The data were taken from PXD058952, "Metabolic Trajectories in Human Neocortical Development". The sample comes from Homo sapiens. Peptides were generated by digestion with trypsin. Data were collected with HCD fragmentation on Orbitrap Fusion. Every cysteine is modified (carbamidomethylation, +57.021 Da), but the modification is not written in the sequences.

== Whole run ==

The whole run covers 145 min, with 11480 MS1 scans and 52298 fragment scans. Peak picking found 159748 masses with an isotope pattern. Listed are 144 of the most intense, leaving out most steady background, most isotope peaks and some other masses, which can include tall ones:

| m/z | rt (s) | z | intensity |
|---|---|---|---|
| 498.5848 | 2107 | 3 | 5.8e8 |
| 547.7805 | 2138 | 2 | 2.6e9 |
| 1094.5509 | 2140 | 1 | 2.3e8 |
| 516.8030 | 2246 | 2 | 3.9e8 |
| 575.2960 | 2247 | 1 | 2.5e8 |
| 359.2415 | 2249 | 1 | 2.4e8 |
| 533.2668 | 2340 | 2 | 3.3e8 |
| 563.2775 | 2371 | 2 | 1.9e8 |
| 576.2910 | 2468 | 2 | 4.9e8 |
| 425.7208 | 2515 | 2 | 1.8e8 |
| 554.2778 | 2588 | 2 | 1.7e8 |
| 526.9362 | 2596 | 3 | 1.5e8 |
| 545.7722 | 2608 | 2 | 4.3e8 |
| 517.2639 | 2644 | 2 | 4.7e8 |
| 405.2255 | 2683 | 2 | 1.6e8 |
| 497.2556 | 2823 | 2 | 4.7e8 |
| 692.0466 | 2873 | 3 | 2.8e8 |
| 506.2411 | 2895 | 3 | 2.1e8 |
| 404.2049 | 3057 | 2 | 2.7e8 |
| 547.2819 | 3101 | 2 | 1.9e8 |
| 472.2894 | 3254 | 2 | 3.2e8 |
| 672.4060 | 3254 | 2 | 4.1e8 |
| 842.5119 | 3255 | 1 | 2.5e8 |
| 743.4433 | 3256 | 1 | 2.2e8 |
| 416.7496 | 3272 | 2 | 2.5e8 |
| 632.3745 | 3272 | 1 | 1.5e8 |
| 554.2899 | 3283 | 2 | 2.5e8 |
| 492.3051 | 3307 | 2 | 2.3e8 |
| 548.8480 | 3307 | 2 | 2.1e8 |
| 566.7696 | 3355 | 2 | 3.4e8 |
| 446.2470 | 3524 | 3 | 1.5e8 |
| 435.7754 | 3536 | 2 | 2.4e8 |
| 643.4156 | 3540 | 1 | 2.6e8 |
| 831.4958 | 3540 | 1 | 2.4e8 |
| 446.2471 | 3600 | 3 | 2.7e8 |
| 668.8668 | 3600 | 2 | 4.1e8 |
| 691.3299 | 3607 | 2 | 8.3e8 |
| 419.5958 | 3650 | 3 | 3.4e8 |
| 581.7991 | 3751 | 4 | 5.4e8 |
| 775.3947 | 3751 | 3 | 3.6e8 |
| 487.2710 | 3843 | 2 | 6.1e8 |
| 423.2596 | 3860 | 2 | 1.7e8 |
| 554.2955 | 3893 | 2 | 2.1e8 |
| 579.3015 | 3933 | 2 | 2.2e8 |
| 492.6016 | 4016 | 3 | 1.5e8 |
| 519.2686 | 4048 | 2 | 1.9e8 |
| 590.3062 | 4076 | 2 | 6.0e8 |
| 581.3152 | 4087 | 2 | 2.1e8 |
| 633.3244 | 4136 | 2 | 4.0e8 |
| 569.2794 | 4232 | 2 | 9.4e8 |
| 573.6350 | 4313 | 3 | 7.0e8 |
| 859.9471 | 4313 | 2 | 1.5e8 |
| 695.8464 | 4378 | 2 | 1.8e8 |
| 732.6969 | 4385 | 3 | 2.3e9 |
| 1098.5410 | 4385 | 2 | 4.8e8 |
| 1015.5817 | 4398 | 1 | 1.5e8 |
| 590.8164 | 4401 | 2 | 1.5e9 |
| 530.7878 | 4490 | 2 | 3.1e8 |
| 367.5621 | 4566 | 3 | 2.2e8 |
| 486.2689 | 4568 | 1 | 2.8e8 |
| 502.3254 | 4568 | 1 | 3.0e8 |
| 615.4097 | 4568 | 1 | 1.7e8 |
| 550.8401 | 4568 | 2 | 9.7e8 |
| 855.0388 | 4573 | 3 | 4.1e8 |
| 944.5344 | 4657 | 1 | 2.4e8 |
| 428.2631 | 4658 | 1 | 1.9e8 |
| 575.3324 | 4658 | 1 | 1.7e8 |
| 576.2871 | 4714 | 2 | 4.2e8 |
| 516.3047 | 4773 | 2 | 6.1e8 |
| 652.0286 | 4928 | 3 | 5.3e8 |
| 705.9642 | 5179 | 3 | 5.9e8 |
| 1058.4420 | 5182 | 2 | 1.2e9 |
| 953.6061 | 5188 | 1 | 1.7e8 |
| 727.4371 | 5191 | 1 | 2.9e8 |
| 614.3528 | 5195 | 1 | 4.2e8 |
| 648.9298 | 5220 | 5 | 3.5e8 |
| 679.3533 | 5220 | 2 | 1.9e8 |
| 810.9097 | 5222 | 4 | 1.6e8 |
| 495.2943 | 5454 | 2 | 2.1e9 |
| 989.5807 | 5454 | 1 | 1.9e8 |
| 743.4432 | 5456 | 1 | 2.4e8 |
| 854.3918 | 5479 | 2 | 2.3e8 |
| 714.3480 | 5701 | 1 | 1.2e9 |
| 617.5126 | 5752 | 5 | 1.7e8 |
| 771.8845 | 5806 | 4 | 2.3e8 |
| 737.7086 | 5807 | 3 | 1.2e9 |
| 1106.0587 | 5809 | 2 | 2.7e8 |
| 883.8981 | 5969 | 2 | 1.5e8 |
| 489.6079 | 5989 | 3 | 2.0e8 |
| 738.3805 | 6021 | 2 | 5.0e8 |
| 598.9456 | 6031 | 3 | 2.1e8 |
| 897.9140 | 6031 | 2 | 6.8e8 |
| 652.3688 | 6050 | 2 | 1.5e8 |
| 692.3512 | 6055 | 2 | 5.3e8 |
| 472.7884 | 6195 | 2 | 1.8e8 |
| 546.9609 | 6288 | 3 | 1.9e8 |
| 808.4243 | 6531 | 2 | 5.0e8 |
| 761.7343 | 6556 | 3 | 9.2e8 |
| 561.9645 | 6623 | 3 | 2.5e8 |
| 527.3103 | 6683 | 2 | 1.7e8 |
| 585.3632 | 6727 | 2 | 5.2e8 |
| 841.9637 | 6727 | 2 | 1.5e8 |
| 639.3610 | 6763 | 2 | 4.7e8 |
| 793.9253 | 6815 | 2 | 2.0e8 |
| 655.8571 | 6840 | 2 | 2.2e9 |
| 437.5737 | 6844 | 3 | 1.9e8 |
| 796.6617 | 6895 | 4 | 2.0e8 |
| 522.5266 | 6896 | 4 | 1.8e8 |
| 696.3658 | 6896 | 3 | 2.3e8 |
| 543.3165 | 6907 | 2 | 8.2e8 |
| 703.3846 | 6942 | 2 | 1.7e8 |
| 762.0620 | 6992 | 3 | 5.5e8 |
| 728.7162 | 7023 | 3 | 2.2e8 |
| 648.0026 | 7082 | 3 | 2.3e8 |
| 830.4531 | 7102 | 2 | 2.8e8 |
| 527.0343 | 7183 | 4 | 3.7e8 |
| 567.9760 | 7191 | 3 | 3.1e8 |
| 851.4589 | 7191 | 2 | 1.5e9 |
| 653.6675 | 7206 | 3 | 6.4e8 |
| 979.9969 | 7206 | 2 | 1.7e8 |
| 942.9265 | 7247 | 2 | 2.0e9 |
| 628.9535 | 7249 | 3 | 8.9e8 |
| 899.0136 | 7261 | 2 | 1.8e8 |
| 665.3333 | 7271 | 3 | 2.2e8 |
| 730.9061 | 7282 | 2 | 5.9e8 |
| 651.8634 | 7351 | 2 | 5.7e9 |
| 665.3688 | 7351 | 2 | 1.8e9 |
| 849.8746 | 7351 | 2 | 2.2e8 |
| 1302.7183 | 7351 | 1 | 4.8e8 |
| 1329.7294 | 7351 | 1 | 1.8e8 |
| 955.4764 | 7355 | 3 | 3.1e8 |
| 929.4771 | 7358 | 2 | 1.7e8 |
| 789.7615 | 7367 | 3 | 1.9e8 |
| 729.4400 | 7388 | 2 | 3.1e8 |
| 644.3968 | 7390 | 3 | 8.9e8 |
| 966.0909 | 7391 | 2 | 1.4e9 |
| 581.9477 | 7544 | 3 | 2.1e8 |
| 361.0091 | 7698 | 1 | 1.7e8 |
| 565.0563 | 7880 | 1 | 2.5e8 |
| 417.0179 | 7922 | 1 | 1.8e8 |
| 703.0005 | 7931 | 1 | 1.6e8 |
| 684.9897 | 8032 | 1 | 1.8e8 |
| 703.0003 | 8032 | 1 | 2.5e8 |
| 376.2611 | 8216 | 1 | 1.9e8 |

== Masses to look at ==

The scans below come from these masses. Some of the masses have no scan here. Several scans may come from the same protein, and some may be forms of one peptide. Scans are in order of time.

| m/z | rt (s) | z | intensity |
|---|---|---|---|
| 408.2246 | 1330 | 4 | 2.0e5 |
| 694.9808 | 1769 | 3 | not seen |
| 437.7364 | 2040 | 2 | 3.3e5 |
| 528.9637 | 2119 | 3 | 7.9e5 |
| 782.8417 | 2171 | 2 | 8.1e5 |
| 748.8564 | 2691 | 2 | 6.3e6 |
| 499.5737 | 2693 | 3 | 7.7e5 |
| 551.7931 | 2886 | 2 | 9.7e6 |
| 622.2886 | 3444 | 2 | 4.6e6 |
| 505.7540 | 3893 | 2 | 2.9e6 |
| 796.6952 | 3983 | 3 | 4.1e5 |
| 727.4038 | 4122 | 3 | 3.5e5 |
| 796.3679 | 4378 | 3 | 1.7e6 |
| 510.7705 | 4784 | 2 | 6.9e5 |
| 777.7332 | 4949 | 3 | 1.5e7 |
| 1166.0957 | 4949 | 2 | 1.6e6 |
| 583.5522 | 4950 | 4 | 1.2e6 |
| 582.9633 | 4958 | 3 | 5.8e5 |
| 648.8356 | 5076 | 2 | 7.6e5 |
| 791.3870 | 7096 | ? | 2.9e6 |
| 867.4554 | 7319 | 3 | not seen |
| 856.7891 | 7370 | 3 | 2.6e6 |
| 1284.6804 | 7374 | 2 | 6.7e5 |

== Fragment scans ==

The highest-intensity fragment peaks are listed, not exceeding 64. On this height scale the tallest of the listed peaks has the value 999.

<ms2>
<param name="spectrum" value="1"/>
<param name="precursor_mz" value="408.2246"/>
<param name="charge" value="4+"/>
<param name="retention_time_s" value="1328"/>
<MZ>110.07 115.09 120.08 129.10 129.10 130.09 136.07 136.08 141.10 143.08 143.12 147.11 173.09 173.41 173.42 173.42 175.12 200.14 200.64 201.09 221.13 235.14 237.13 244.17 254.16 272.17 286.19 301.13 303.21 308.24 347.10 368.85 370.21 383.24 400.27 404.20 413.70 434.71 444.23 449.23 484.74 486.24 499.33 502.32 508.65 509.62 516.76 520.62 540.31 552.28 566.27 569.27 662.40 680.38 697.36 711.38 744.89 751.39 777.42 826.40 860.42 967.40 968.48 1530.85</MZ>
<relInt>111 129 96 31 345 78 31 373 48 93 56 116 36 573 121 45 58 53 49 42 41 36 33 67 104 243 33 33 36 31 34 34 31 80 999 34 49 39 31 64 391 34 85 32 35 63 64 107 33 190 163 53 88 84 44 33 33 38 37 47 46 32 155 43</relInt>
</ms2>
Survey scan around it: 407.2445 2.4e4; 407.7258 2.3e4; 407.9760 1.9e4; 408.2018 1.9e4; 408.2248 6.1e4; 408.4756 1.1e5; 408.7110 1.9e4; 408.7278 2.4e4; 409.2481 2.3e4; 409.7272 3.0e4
What each peak is: 147.11 = y1 +K, 303.21 = y2 +R, 400.27 = y3 +P, 200.64 = y3 2+, 499.33 = y4 +V, 662.40 = y5 +Y, 777.42 = y6 +D, 143.08 = b2 +AA, 968.48 = b9, 484.74 = b9 2+, 566.27 = b10 2+ +Y, 129.10 = y1-H2O, 130.09 = y1-NH3, 286.19 = y2-NH3, 383.24 = y3-NH3, 115.09 = a2, 173.09 = int. AE-CO, 201.09 = int. AE, 254.16 = int. RP, 136.08 = imm Y
Sequence: AAEKRPAEDYVPRK
Estimated probability: 0.99
Close rivals: n/a

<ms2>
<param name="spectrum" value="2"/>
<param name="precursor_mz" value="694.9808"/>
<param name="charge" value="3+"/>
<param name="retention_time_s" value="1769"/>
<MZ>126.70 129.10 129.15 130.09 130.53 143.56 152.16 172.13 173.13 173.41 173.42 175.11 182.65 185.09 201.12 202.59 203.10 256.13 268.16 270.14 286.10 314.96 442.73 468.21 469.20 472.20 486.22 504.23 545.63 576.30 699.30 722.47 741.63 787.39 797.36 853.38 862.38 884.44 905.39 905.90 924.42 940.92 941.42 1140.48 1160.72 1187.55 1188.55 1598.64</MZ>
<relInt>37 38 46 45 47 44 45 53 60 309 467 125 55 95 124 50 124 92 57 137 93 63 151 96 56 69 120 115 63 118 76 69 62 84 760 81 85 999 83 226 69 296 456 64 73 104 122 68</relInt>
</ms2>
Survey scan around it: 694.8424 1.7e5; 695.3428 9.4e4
What each peak is: 853.38 = y7, 924.42 = y8 +A, 1140.48 = y10 +SE, 699.30 = y12 2+ +EQ, 797.36 = y14 2+ +PV, 905.39 = y16 2+ +SE, 940.92 = y17 2+ +A, 203.10 = b2 +TT, 185.09 = b2-H2O, 256.13 = b3-H2O, 472.20 = b5-H2O, 175.11 = a2, 941.42 = y17 2+ M+1
Sequence: TTASEPVEQSEATSKDCSR
Estimated probability: 0.90
Close rivals: n/a
Likely co-fragmented peptide: VTSSEPPNPASSSK (2+), giving 201.12 = b2, 504.23 = b5, 576.30 = y6, 787.39 = y8, 884.44 = y9, 1187.55 = y12

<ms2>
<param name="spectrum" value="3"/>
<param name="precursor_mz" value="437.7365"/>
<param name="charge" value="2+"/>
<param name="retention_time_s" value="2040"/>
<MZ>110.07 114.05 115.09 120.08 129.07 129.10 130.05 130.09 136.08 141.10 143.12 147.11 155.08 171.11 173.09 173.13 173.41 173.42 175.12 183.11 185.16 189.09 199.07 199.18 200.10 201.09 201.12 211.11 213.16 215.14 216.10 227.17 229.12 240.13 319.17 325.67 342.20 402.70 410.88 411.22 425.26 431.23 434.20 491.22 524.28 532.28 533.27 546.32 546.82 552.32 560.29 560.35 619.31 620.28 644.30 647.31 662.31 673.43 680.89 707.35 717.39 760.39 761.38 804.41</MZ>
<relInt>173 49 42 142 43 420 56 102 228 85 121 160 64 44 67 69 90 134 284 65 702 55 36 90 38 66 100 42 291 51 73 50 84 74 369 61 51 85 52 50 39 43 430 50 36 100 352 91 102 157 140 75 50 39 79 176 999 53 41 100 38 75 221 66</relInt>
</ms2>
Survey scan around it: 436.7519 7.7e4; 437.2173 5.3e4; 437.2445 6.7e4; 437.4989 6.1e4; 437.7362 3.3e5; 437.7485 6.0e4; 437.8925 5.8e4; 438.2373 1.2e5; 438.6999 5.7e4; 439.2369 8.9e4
What each peak is: 175.12 = y1 +R, 319.17 = y3 +SG, 434.20 = y4 +D, 533.27 = y5 +V, 662.31 = y6 +E, 761.38 = y7 +V, 213.16 = b2 +LV, 342.20 = b3 +E, 644.30 = y6-H2O, 185.16 = a2, 201.12 = int. VE-CO, 211.11 = int. VE-H2O, 229.12 = int. VE
Sequence: LVEVDSGR
Estimated probability: 0.99
Close rivals: n/a

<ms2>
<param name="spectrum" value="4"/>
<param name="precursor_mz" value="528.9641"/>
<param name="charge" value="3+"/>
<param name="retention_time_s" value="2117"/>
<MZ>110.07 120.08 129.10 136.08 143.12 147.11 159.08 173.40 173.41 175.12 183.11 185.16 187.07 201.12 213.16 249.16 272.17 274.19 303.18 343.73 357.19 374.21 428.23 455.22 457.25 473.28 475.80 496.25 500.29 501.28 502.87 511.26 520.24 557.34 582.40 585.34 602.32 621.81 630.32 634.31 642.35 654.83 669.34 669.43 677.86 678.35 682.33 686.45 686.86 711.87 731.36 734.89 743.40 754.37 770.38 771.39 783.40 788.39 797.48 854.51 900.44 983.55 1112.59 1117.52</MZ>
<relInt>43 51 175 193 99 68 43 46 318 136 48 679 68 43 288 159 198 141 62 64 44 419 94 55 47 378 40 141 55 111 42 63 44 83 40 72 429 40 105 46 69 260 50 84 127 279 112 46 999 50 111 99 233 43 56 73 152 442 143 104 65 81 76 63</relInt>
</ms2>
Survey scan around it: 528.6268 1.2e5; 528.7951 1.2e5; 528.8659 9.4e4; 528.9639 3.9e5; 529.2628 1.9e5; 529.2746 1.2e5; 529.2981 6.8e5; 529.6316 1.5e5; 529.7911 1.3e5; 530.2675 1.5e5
What each peak is: 175.12 = y1 +R, 303.18 = y2 +Q, 374.21 = y3 +A, 473.28 = y4 +V, 602.32 = y5 +E, 731.36 = y6 +E, 788.39 = y7 +G, 1117.52 = y10 +NSQ, 630.32 = y11 2+ +K(+14.02), 686.86 = y12 2+ +L, 743.40 = y13 2+ +I, 213.16 = b2 +VI, 582.40 = b5 +LK(+14.02)N, 669.43 = b6 +S, 797.48 = b7 +Q, 854.51 = b8 +G, 983.55 = b9 +E, 1112.59 = b10 +E, 357.19 = y3-NH3, 770.38 = y7-H2O, 621.81 = y11-NH3 2+, 677.86 = y12-H2O 2+, 678.35 = y12-NH3 2+, 734.89 = y13-NH3 2+, 185.16 = a2, 159.08 = int. GE-CO, 187.07 = int. GE
Sequence: VILK(+14.02)NSQGEEVAQR
Estimated probability: 0.90
Close rivals: n/a

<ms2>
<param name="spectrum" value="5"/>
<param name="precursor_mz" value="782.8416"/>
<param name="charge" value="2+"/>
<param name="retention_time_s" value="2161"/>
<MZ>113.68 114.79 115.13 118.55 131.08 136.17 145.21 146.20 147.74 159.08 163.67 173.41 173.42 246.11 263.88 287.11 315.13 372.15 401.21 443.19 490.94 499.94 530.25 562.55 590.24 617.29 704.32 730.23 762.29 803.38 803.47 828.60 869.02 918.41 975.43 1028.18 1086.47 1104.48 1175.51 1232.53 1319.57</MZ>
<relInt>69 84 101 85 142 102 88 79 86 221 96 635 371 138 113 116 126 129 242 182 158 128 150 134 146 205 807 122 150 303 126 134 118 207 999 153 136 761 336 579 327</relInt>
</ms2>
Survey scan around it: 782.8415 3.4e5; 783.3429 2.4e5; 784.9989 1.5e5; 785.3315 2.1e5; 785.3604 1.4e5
What each peak is: 401.21 = y3 +REP, 530.25 = y4 +E, 617.29 = y5 +S, 704.32 = y6 +S, 803.38 = y7 +V, 918.41 = y8 +D, 975.43 = y9 +G, 1104.48 = y10 +E, 1175.51 = y11 +A, 1232.53 = y12 +G, 1319.57 = y13 +S, 159.08 = b2 +SA, 246.11 = b3 +S, 590.24 = b7, 762.29 = b9 +GD, 1086.47 = y10-H2O, 315.13 = b4-H2O, 372.15 = b5-H2O, 443.19 = b6-H2O, 131.08 = a2
Sequence: SASSGAEGDVSSEREP
Estimated probability: 0.99
Close rivals: n/a

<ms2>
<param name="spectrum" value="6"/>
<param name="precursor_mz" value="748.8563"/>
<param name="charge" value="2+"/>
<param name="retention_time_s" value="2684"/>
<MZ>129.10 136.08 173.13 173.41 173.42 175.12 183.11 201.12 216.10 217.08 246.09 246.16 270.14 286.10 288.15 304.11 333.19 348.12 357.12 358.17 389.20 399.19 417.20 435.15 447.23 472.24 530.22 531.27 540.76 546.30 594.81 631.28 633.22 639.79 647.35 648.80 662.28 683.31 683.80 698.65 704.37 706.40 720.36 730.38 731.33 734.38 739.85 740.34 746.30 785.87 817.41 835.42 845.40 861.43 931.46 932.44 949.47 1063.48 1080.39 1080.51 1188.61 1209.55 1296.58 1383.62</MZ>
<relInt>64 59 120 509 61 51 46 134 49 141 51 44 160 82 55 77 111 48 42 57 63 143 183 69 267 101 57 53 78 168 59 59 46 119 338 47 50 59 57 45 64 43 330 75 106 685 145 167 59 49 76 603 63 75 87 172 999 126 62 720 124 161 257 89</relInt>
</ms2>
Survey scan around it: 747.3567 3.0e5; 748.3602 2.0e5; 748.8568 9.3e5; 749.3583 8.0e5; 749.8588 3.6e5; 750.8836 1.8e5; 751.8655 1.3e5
What each peak is: 175.12 = y1 +R, 246.16 = y2 +A, 333.19 = y3 +S, 447.23 = y4 +N, 546.30 = y5 +V, 647.35 = y6 +T, 734.38 = y7 +S, 835.42 = y8 +T, 949.47 = y9 +N, 1080.51 = y10 +M, 540.76 = y10 2+, 1209.55 = y11 +E, 1296.58 = y12 +S, 648.80 = y12 2+, 1383.62 = y13 +S, 201.12 = b2 +LS, 288.15 = b3 +S, 417.20 = b4 +E, 662.28 = b6 +MN, 817.41 = y8-H2O, 931.46 = y9-H2O, 932.44 = y9-NH3, 1063.48 = y10-NH3, 639.79 = y12-H2O 2+, 683.31 = y13-H2O 2+, 683.80 = y13-NH3 2+, 183.11 = b2-H2O, 270.14 = b3-H2O, 399.19 = b4-H2O, 530.22 = b5-H2O, 746.30 = b7-NH3, 173.13 = a2, 389.20 = a4, 739.85 = precursor-H2O 2+, 740.34 = precursor-NH3 2+, 216.10 = int. NT, 217.08 = int. SE, 246.09 = int. MN, 286.10 = int. SSE-H2O, 304.11 = int. SSE, 348.12 = int. SEM, 435.15 = int. SSEM
Sequence: LSSEMNTSTVNSAR
Estimated probability: 0.99
Close rivals: n/a

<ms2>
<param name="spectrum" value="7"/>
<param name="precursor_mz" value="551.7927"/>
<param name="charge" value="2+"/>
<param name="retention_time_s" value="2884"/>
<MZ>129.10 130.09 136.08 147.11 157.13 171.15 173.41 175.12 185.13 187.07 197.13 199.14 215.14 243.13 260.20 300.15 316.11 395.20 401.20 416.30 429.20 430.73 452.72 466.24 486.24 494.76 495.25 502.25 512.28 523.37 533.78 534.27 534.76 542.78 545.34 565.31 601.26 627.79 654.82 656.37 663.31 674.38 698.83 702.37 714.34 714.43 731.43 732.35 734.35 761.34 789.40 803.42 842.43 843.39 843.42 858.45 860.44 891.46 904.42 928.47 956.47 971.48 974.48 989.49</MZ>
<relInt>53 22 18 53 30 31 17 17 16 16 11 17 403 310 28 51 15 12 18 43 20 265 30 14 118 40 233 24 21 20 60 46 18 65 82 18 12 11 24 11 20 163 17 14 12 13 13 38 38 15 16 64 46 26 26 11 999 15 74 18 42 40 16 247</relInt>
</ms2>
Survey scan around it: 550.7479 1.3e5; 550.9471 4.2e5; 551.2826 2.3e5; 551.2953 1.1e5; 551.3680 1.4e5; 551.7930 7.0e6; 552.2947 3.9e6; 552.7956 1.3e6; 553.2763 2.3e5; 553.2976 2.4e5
What each peak is: 147.11 = y1 +K, 260.20 = y2 +L, 416.30 = y3 +R, 545.34 = y4 +E, 674.38 = y5 +E, 803.42 = y6 +E, 860.44 = y7 +G, 430.73 = y7 2+, 989.49 = y8 +E, 495.25 = y8 2+, 243.13 = b2 +LE, 300.15 = b3 +G, 429.20 = b4 +E, 843.39 = b7 +EER, 956.47 = b8 +L, 129.10 = y1-H2O, 130.09 = y1-NH3, 656.37 = y5-H2O, 842.43 = y7-H2O, 843.42 = y7-NH3, 971.48 = y8-H2O, 486.24 = y8-H2O 2+, 215.14 = a2, 401.20 = a4, 928.47 = a8, 542.78 = precursor-H2O 2+, 187.07 = int. EG, 316.11 = int. EGE
Sequence: LEGEEERLK
Estimated probability: 0.99
Close rivals: n/a

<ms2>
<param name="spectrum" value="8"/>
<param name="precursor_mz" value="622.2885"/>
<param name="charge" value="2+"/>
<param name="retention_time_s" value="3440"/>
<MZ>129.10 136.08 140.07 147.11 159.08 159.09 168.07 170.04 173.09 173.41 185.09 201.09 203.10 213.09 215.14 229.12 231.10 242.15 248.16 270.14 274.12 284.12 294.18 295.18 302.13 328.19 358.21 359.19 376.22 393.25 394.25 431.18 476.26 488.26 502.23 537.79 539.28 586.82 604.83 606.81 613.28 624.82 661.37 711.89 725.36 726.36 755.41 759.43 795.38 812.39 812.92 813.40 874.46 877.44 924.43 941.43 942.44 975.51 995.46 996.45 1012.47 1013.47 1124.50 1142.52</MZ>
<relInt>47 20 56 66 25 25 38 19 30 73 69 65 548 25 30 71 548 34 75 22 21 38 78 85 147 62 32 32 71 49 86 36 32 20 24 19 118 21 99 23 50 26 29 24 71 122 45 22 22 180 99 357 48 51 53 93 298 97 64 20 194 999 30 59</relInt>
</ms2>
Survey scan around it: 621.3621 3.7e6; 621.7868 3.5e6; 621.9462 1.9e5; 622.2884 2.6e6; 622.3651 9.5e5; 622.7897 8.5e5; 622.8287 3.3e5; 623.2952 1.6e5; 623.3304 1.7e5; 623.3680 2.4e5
What each peak is: 147.11 = y1 +K, 248.16 = y2 +T, 376.22 = y3 +Q, 539.28 = y4 +Y, 725.36 = y5 +W, 812.39 = y6 +S, 941.43 = y7 +E, 1012.47 = y8 +A, 231.10 = b2 +TE, 302.13 = b3 +A, 431.18 = b4 +E, 129.10 = y1-H2O, 358.21 = y3-H2O, 359.19 = y3-NH3, 213.09 = b2-H2O, 284.12 = b3-H2O, 203.10 = a2, 173.09 = int. EA-CO, 201.09 = int. EA, 274.12 = int. SW, 136.08 = imm Y, 159.09 = imm W, 726.36 = y5 M+1, 813.40 = y6 M+1, 942.44 = y7 M+1, 1013.47 = y8 M+1
Sequence: TEAESWYQTK as its M+1 isotope
Estimated probability: 0.90
Close rivals: n/a

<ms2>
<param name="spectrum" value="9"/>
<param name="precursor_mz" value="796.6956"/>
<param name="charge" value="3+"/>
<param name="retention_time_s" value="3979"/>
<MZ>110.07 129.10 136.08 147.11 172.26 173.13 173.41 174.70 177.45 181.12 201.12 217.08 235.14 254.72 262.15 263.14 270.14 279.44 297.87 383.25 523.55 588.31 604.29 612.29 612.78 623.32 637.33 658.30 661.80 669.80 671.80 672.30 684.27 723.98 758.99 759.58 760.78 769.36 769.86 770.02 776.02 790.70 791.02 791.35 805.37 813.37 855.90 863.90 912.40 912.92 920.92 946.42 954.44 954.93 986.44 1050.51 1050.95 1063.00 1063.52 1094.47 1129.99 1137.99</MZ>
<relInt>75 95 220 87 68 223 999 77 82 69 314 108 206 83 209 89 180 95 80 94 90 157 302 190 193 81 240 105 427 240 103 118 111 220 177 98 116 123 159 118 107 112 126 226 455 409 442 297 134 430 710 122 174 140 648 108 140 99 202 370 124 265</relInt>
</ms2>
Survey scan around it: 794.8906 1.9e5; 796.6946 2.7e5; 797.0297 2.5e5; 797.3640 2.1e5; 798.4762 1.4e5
Relative to scan 6, the neutral mass is about 891.37 Da heavier. Shared peaks include scan 6's b2. Shifted by that mass, divided by the ion's charge: scan 6's y10 2+ to 986.44 (y17 2+ here), y12 2+ to 1094.47 (y19 2+ here).
What each peak is: 262.15 = y2 +SR, 612.29 = y10 2+, 669.80 = y11 2+ +N(+0.98), 769.86 = y13 2+ +TV, 813.37 = y14 2+ +S, 863.90 = y15 2+ +T, 920.92 = y16 2+ +N, 986.44 = y17 2+ +M, 1050.95 = y18 2+ +E, 1094.47 = y19 2+ +S, 1137.99 = y20 2+ +S, 758.99 = y20 3+, 201.12 = b2 +LS, 912.40 = y16-NH3 2+, 954.44 = y17-CH4SO 2+, 270.14 = b3-H2O, 173.13 = a2, 790.70 = precursor-H2O 3+, 791.02 = precursor-NH3 3+, 612.78 = y10 2+ M+1, 791.35 = precursor-NH3 3+ M+1
Sequence: LSSEMNTSTVN(+0.98)SAREELM(+15.99)ESR
Estimated probability: 0.90
Close rivals: n/a

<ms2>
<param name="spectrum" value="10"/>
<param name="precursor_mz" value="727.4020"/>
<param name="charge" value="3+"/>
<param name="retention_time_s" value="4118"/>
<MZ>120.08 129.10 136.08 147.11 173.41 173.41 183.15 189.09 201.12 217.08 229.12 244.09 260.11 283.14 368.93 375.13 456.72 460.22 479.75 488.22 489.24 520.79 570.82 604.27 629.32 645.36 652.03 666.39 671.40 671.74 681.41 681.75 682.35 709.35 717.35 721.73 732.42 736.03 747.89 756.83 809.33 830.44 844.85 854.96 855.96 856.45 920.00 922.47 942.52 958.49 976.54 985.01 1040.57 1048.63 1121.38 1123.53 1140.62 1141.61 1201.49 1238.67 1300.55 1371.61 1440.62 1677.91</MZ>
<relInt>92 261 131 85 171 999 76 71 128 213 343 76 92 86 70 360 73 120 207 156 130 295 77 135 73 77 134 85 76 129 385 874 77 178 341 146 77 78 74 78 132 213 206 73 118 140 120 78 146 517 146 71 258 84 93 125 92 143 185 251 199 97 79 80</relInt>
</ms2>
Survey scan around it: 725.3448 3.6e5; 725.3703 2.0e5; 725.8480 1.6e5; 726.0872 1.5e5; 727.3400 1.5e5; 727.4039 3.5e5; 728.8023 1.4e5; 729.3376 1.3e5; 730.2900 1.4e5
What each peak is: 489.24 = y4, 604.27 = y5 +D, 717.35 = y6 +L, 830.44 = y7 +I, 1040.57 = y9 +PL, 520.79 = y9 2+, 1141.61 = y10 +T, 1238.67 = y11 +P, 855.96 = y15 2+, 920.00 = y16 2+ +K, 976.54 = y17 2+ +L, 229.12 = b2 +VE, 942.52 = b8, 1140.62 = b10 +PT, 570.82 = b10 2+, 732.42 = b13 2+ +PLI, 201.12 = a2, 721.73 = precursor-NH3 3+, 856.45 = y15 2+ M+1
Sequence: VELKDQTKPTPLILDEQGR
Estimated probability: 0.99
Close rivals: n/a

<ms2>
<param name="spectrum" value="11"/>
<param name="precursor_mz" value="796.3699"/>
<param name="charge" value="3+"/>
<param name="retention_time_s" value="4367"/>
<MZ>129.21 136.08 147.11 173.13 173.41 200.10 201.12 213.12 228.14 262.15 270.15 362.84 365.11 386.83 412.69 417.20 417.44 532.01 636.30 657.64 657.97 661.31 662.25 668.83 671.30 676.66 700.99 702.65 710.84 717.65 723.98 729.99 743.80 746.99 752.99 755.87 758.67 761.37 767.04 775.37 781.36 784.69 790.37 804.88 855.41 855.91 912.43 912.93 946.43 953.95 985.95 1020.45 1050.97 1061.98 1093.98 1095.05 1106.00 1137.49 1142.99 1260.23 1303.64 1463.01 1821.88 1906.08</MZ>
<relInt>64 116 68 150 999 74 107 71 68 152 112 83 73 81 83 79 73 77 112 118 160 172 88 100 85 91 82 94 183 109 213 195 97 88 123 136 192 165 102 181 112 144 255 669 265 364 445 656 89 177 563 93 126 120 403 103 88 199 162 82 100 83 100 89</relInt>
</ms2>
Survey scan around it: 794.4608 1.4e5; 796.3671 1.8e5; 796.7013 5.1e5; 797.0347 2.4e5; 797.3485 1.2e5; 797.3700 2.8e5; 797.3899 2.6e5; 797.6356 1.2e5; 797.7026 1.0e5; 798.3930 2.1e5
Against scan 9, this peptide measures about 0.98 Da lighter. The peaks in common include that scan's b2 and y2. Moved by the same mass, divided by the ion's charge: that scan's y17 2+ to 985.95, y19 2+ to 1093.98, y20 2+ to 1137.49, y20 3+ to 758.67.
What each peak is: 262.15 = y2 +SR, 661.31 = y11 2+, 710.84 = y12 2+ +V, 761.37 = y13 2+ +T, 804.88 = y14 2+ +S, 855.41 = y15 2+ +T, 912.43 = y16 2+ +N, 985.95 = y17 2+ +M(+15.99), 1093.98 = y19 2+ +SE, 1137.49 = y20 2+ +S, 758.67 = y20 3+, 201.12 = b2 +LS, 417.20 = b4 +SE, 953.95 = y17-CH4SO 2+, 1061.98 = y19-CH4SO 2+, 270.15 = b3-H2O, 173.13 = a2, 790.37 = precursor-H2O 3+, 855.91 = y15 2+ M+1, 912.93 = y16 2+ M+1
Sequence: LSSEM(+15.99)NTSTVNSAREELMESR
Estimated probability: 0.99
Close rivals: n/a

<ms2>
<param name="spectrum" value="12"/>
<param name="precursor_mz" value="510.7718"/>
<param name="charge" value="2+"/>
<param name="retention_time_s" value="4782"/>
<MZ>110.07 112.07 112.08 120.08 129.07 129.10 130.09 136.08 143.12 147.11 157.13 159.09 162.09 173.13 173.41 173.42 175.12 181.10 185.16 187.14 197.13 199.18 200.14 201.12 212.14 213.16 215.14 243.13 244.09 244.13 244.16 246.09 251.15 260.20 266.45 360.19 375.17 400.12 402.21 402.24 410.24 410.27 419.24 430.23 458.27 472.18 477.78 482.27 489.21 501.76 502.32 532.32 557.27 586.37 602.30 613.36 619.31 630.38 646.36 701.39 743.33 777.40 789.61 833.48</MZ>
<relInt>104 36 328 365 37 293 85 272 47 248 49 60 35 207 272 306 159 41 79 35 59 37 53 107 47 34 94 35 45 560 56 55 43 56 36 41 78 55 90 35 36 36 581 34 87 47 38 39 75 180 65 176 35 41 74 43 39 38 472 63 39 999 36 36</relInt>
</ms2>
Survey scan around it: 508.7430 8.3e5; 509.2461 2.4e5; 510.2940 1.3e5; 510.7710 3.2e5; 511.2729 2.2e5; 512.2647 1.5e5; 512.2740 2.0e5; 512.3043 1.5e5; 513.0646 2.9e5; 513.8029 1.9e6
What each peak is: 175.12 = y1 +R, 419.24 = y3 +PF, 532.32 = y4 +I, 646.36 = y5 +N, 777.40 = y6 +M, 244.13 = b2 +SK(+27.99), 375.17 = b3 +M, 489.21 = b4 +N, 602.30 = b5 +I, 402.21 = y3-NH3, 472.18 = b4-NH3, 501.76 = precursor-H2O 2+, 246.09 = int. MN, 120.08 = imm F
Sequence: SK(+27.99)MNIPFR
Estimated probability: 0.60
Close rivals: (+27.99)-SKMNIPFR [0.25]
Too few site-determining ions to place the modification firmly.

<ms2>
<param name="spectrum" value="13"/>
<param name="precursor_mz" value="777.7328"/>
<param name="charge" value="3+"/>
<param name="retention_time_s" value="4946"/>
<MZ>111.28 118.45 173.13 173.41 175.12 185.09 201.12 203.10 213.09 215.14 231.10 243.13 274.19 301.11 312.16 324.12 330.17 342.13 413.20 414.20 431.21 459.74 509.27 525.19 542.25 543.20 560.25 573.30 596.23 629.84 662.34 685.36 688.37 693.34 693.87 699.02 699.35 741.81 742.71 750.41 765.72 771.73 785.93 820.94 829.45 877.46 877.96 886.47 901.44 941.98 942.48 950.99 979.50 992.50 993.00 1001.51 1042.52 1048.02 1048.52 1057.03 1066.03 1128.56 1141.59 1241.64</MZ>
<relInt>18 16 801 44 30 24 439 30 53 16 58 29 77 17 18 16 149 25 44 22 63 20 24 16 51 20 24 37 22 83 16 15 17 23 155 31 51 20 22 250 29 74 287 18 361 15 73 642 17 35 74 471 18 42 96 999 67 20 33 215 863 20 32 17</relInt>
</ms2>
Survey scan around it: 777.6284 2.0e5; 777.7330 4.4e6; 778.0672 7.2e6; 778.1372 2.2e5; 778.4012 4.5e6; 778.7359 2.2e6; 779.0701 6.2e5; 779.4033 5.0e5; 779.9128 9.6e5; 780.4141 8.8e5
What each peak is: 175.12 = y1 +R, 274.19 = y2 +V, 688.37 = y5 +REE, 459.74 = y7 2+ +TE, 509.27 = y8 2+ +V, 573.30 = y9 2+ +Q, 629.84 = y10 2+ +L, 693.87 = y11 2+ +Q, 750.41 = y12 2+ +L, 785.93 = y13 2+ +A, 829.45 = y14 2+ +S, 886.47 = y15 2+ +N, 950.99 = y16 2+ +E, 1001.51 = y17 2+ +T, 1066.03 = y18 2+ +E, 201.12 = b2 +SL, 330.17 = b3 +E, 431.21 = b4 +T, 560.25 = b5 +E, 901.44 = y7-NH3, 1128.56 = y9-NH3, 1241.64 = y10-NH3, 685.36 = y11-NH3 2+, 820.94 = y14-NH3 2+, 877.46 = y15-H2O 2+, 877.96 = y15-NH3 2+, 941.98 = y16-H2O 2+, 942.48 = y16-NH3 2+, 992.50 = y17-H2O 2+, 993.00 = y17-NH3 2+, 1057.03 = y18-H2O 2+, 312.16 = b3-H2O, 413.20 = b4-H2O, 542.25 = b5-H2O, 173.13 = a2, 771.73 = precursor-H2O 3+, 203.10 = int. ET-CO, 213.09 = int. ET-H2O, 215.14 = int. LE-CO, 231.10 = int. ET, 243.13 = int. LE
Sequence: SLETENSALQLQVTEREEVR
Estimated probability: 0.99
Close rivals: n/a

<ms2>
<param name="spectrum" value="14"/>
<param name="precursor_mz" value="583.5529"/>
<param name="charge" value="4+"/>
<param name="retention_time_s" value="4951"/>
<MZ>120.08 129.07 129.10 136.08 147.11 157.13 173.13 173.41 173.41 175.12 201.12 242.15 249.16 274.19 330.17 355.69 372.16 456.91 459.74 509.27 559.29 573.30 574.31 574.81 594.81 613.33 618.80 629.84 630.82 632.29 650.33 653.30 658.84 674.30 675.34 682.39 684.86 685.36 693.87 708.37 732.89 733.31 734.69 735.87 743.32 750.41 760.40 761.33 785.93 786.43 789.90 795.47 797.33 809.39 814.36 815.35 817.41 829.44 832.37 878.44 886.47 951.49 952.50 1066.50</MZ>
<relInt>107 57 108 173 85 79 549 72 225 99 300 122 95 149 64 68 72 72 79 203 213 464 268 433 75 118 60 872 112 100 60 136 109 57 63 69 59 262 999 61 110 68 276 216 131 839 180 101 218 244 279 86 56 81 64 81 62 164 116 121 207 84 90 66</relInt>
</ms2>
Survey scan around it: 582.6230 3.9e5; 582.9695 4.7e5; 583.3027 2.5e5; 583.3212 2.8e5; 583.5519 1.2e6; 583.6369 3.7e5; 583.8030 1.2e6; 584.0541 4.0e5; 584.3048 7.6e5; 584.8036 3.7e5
The same neutral mass as scan 13, at another charge and at about the same time. Recurring here: that scan's y8 2+, y9 2+, y10 2+, y11 2+, y12 2+, y13 2+, y14 2+ and y15 2+.
What each peak is: 175.12 = y1 +R, 274.19 = y2 +V, 817.41 = y6, 459.74 = y7 2+ +T, 509.27 = y8 2+ +V, 573.30 = y9 2+ +Q, 629.84 = y10 2+ +L, 693.87 = y11 2+ +Q, 750.41 = y12 2+ +L, 785.93 = y13 2+ +A, 829.44 = y14 2+ +S, 886.47 = y15 2+ +N, 201.12 = b2 +SL, 330.17 = b3 +E, 674.30 = b6 +TEN, 761.33 = b7 +S, 832.37 = b8 +A, 684.86 = y11-H2O 2+, 685.36 = y11-NH3 2+, 743.32 = b7-H2O, 814.36 = b8-H2O, 173.13 = a2, 242.15 = int. LQ, 786.43 = y13 2+ M+1
Sequence: SLETENSALQLQVTEREEVR
Estimated probability: 0.99
Close rivals: n/a

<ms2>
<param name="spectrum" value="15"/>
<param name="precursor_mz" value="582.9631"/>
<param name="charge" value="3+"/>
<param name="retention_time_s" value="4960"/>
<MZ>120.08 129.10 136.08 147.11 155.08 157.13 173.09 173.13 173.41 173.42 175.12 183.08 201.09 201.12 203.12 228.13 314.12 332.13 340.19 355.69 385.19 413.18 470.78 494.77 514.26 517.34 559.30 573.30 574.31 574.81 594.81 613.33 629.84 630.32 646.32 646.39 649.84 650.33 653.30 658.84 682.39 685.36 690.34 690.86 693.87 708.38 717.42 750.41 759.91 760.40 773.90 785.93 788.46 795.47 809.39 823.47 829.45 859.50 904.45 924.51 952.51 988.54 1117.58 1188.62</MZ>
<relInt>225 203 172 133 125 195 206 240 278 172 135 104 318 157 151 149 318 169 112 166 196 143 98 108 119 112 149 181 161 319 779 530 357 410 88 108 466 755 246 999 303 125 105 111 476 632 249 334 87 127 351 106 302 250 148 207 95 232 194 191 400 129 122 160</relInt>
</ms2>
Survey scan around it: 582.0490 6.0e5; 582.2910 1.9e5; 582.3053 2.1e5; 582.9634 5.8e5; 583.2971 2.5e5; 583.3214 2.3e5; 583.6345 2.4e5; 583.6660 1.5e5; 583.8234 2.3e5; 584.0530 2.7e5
What each peak is: 147.11 = y1 +K, 517.34 = y4 +ITR, 646.39 = y5 +E, 717.42 = y6 +A, 788.46 = y7 +A, 859.50 = y8 +A, 988.54 = y9 +E, 494.77 = y9 2+, 1117.58 = y10 +E, 559.30 = y10 2+, 1188.62 = y11 +A, 594.81 = y11 2+, 658.84 = y12 2+ +Q, 708.38 = y13 2+ +V, 773.90 = y14 2+ +M, 201.09 = b2 +EA, 332.13 = b3 +M, 129.10 = y1-H2O, 649.84 = y12-H2O 2+, 650.33 = y12-NH3 2+, 183.08 = b2-H2O, 314.12 = b3-H2O, 413.18 = b4-H2O, 173.09 = a2, 228.13 = int. VQ
Sequence: EAMVQAEEAAAEITRK
Estimated probability: 0.99
Close rivals: n/a

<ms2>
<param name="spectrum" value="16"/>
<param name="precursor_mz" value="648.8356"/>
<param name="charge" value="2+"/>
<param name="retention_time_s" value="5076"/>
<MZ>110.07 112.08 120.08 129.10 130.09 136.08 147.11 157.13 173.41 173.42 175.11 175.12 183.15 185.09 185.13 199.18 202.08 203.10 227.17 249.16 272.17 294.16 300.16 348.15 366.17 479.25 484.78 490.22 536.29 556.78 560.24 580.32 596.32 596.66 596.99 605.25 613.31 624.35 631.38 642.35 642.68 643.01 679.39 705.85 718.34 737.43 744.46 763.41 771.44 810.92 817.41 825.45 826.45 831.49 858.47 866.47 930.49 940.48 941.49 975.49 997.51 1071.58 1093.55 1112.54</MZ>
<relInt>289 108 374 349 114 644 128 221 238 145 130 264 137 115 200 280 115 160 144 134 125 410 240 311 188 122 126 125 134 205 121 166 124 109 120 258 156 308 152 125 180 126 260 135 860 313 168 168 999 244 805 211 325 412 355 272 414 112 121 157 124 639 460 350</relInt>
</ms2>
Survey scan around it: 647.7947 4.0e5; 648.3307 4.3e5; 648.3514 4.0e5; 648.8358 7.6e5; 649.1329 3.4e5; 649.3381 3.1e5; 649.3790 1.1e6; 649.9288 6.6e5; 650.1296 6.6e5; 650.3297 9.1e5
What each peak is: 147.11 = y1 +K, 624.35 = y5, 737.43 = y6 +I, 866.47 = y7 +E, 997.51 = y8 +M, 1112.54 = y9 +D, 556.78 = y9 2+, 613.31 = y10 2+ +L, 185.13 = b2 +AL, 300.16 = b3 +D, 560.24 = b5 +ME, 129.10 = y1-H2O, 130.09 = y1-NH3, 157.13 = a2, 136.08 = imm Y
Sequence: ALDMEISAYRK
Estimated probability: 0.99
Close rivals: n/a

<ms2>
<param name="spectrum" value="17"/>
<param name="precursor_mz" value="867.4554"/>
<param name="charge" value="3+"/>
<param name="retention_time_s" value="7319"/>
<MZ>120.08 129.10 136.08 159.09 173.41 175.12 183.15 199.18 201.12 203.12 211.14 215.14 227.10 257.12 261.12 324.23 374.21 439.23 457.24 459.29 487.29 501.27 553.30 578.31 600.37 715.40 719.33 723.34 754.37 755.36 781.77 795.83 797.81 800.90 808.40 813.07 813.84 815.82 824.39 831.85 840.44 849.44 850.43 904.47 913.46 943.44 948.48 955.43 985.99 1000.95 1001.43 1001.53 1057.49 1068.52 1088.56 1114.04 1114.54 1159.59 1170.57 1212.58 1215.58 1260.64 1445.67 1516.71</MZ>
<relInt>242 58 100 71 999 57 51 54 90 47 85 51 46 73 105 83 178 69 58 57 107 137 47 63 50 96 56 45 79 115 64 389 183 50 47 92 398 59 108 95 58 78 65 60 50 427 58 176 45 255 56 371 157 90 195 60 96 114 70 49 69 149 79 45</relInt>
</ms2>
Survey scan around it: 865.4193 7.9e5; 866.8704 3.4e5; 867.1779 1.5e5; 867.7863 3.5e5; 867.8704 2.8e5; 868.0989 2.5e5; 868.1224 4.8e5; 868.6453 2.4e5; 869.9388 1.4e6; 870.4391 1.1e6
What each peak is: 904.47 = y7, 1001.53 = y8 +P, 501.27 = y8 2+, 1088.56 = y9 +S, 1159.59 = y10 +A, 1260.64 = y11 +T, 257.12 = b3 +AGQ, 457.24 = b5 +TV, 129.10 = y1-H2O, 439.23 = b5-H2O, 159.09 = imm W
Sequence: AGQTVTIWAANAGVTASPPTDLIW(+31.99)K
Estimated probability: 0.35
Close rivals: n/a

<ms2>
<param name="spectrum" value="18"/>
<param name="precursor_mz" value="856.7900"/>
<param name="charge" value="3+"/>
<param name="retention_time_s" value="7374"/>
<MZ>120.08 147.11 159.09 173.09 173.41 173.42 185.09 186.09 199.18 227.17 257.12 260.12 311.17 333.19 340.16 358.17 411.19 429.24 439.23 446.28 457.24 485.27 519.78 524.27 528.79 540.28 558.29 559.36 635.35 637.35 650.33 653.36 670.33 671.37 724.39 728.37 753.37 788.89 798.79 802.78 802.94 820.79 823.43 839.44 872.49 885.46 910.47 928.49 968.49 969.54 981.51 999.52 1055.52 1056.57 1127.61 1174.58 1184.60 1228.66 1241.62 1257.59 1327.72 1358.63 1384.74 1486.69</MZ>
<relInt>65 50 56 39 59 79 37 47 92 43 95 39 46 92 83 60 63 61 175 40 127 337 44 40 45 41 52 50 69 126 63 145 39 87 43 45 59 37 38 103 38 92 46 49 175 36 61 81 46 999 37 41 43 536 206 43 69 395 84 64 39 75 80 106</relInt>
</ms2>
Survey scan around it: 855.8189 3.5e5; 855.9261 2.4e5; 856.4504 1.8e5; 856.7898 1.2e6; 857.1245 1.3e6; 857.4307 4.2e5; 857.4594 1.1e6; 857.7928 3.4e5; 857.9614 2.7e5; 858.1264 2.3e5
What each peak is: 147.11 = y1 +K, 333.19 = y2 +W, 446.28 = y3 +I, 559.36 = y4 +L, 872.49 = y7 +PTD, 969.54 = y8 +P, 485.27 = y8 2+, 1056.57 = y9 +S, 528.79 = y9 2+, 1127.61 = y10 +A, 1228.66 = y11 +T, 1327.72 = y12 +V, 1384.74 = y13 +G, 257.12 = b3 +AGQ, 358.17 = b4 +T, 457.24 = b5 +V, 558.29 = b6 +T, 671.37 = b7 +I, 928.49 = b9 +WA, 999.52 = b10 +A, 1184.60 = b12 +NA, 1241.62 = b13 +G, 429.24 = y3-NH3, 519.78 = y9-H2O 2+, 340.16 = b4-H2O, 439.23 = b5-H2O, 540.28 = b6-H2O, 653.36 = b7-H2O, 839.44 = b8-H2O, 910.47 = b9-H2O, 981.51 = b10-H2O, 173.09 = int. TA, 185.09 = int. SP, 186.09 = int. GQ, 199.18 = int. LI-CO, 227.17 = int. LI, 260.12 = int. TAS, 411.19 = int. PPTD, 524.27 = int. PPTDL, 637.35 = int. PPTDLI, 159.09 = imm W
Sequence: AGQTVTIWAANAGVTASPPTDLIWK
Estimated probability: 0.99
Close rivals: n/a

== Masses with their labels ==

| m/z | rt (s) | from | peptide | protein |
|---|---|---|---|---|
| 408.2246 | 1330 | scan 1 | AAEKRPAEDYVPRK | TCEAL3 (or a close relative) |
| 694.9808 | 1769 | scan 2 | TTASEPVEQSEATSKDCSR | WTAP |
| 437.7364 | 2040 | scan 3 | LVEVDSGR | LMNB1 |
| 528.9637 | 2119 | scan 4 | VILK(+14.02)NSQGEEVAQR | LMNB1 |
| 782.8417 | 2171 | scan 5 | SASSGAEGDVSSEREP | DTD1 |
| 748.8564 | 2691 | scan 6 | LSSEMNTSTVNSAR | LMNB1 |
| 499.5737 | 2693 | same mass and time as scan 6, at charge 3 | LSSEMNTSTVNSAR | LMNB1 |
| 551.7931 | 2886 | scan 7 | LEGEEERLK | LMNB1 (or a close relative) |
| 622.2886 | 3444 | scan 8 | TEAESWYQTK as its M+1 isotope | KRT5 (or a close relative), a contaminant |
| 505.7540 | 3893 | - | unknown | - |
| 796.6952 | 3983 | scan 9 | LSSEMNTSTVN(+0.98)SAREELM(+15.99)ESR | LMNB1 |
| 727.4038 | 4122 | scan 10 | VELKDQTKPTPLILDEQGR | PRPF3 |
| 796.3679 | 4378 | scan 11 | LSSEM(+15.99)NTSTVNSAREELMESR | LMNB1 |
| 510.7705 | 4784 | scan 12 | SK(+27.99)MNIPFR (site uncertain) | PSAT1 |
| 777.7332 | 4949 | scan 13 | SLETENSALQLQVTEREEVR | LMNB1 |
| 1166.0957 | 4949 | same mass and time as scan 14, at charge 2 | SLETENSALQLQVTEREEVR | LMNB1 |
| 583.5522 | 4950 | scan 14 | SLETENSALQLQVTEREEVR | LMNB1 |
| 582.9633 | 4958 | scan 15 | EAMVQAEEAAAEITRK | NOP56 |
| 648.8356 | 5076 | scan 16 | ALDMEISAYRK | LMNB1 |
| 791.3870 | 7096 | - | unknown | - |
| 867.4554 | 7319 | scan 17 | AGQTVTIWAANAGVTASPPTDLIW(+31.99)K (only a guess) | LMNB1, if the peptide is right |
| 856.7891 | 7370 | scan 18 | AGQTVTIWAANAGVTASPPTDLIWK | LMNB1 |
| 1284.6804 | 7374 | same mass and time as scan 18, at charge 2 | AGQTVTIWAANAGVTASPPTDLIWK | LMNB1 |

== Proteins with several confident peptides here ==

- Scans 3, 4, 6, 7, 9, 11, 13, 14, 16 and 18: 8 peptides of Lamin-B1 (LMNB1, P20700). These scans cover residues 52-71, 227-234, 277-297, 369-379, 381-389, 492-516 and 529-542 of its 586 residues. 1 of the peptides could also come from a close relative. Scan 17 may belong here too.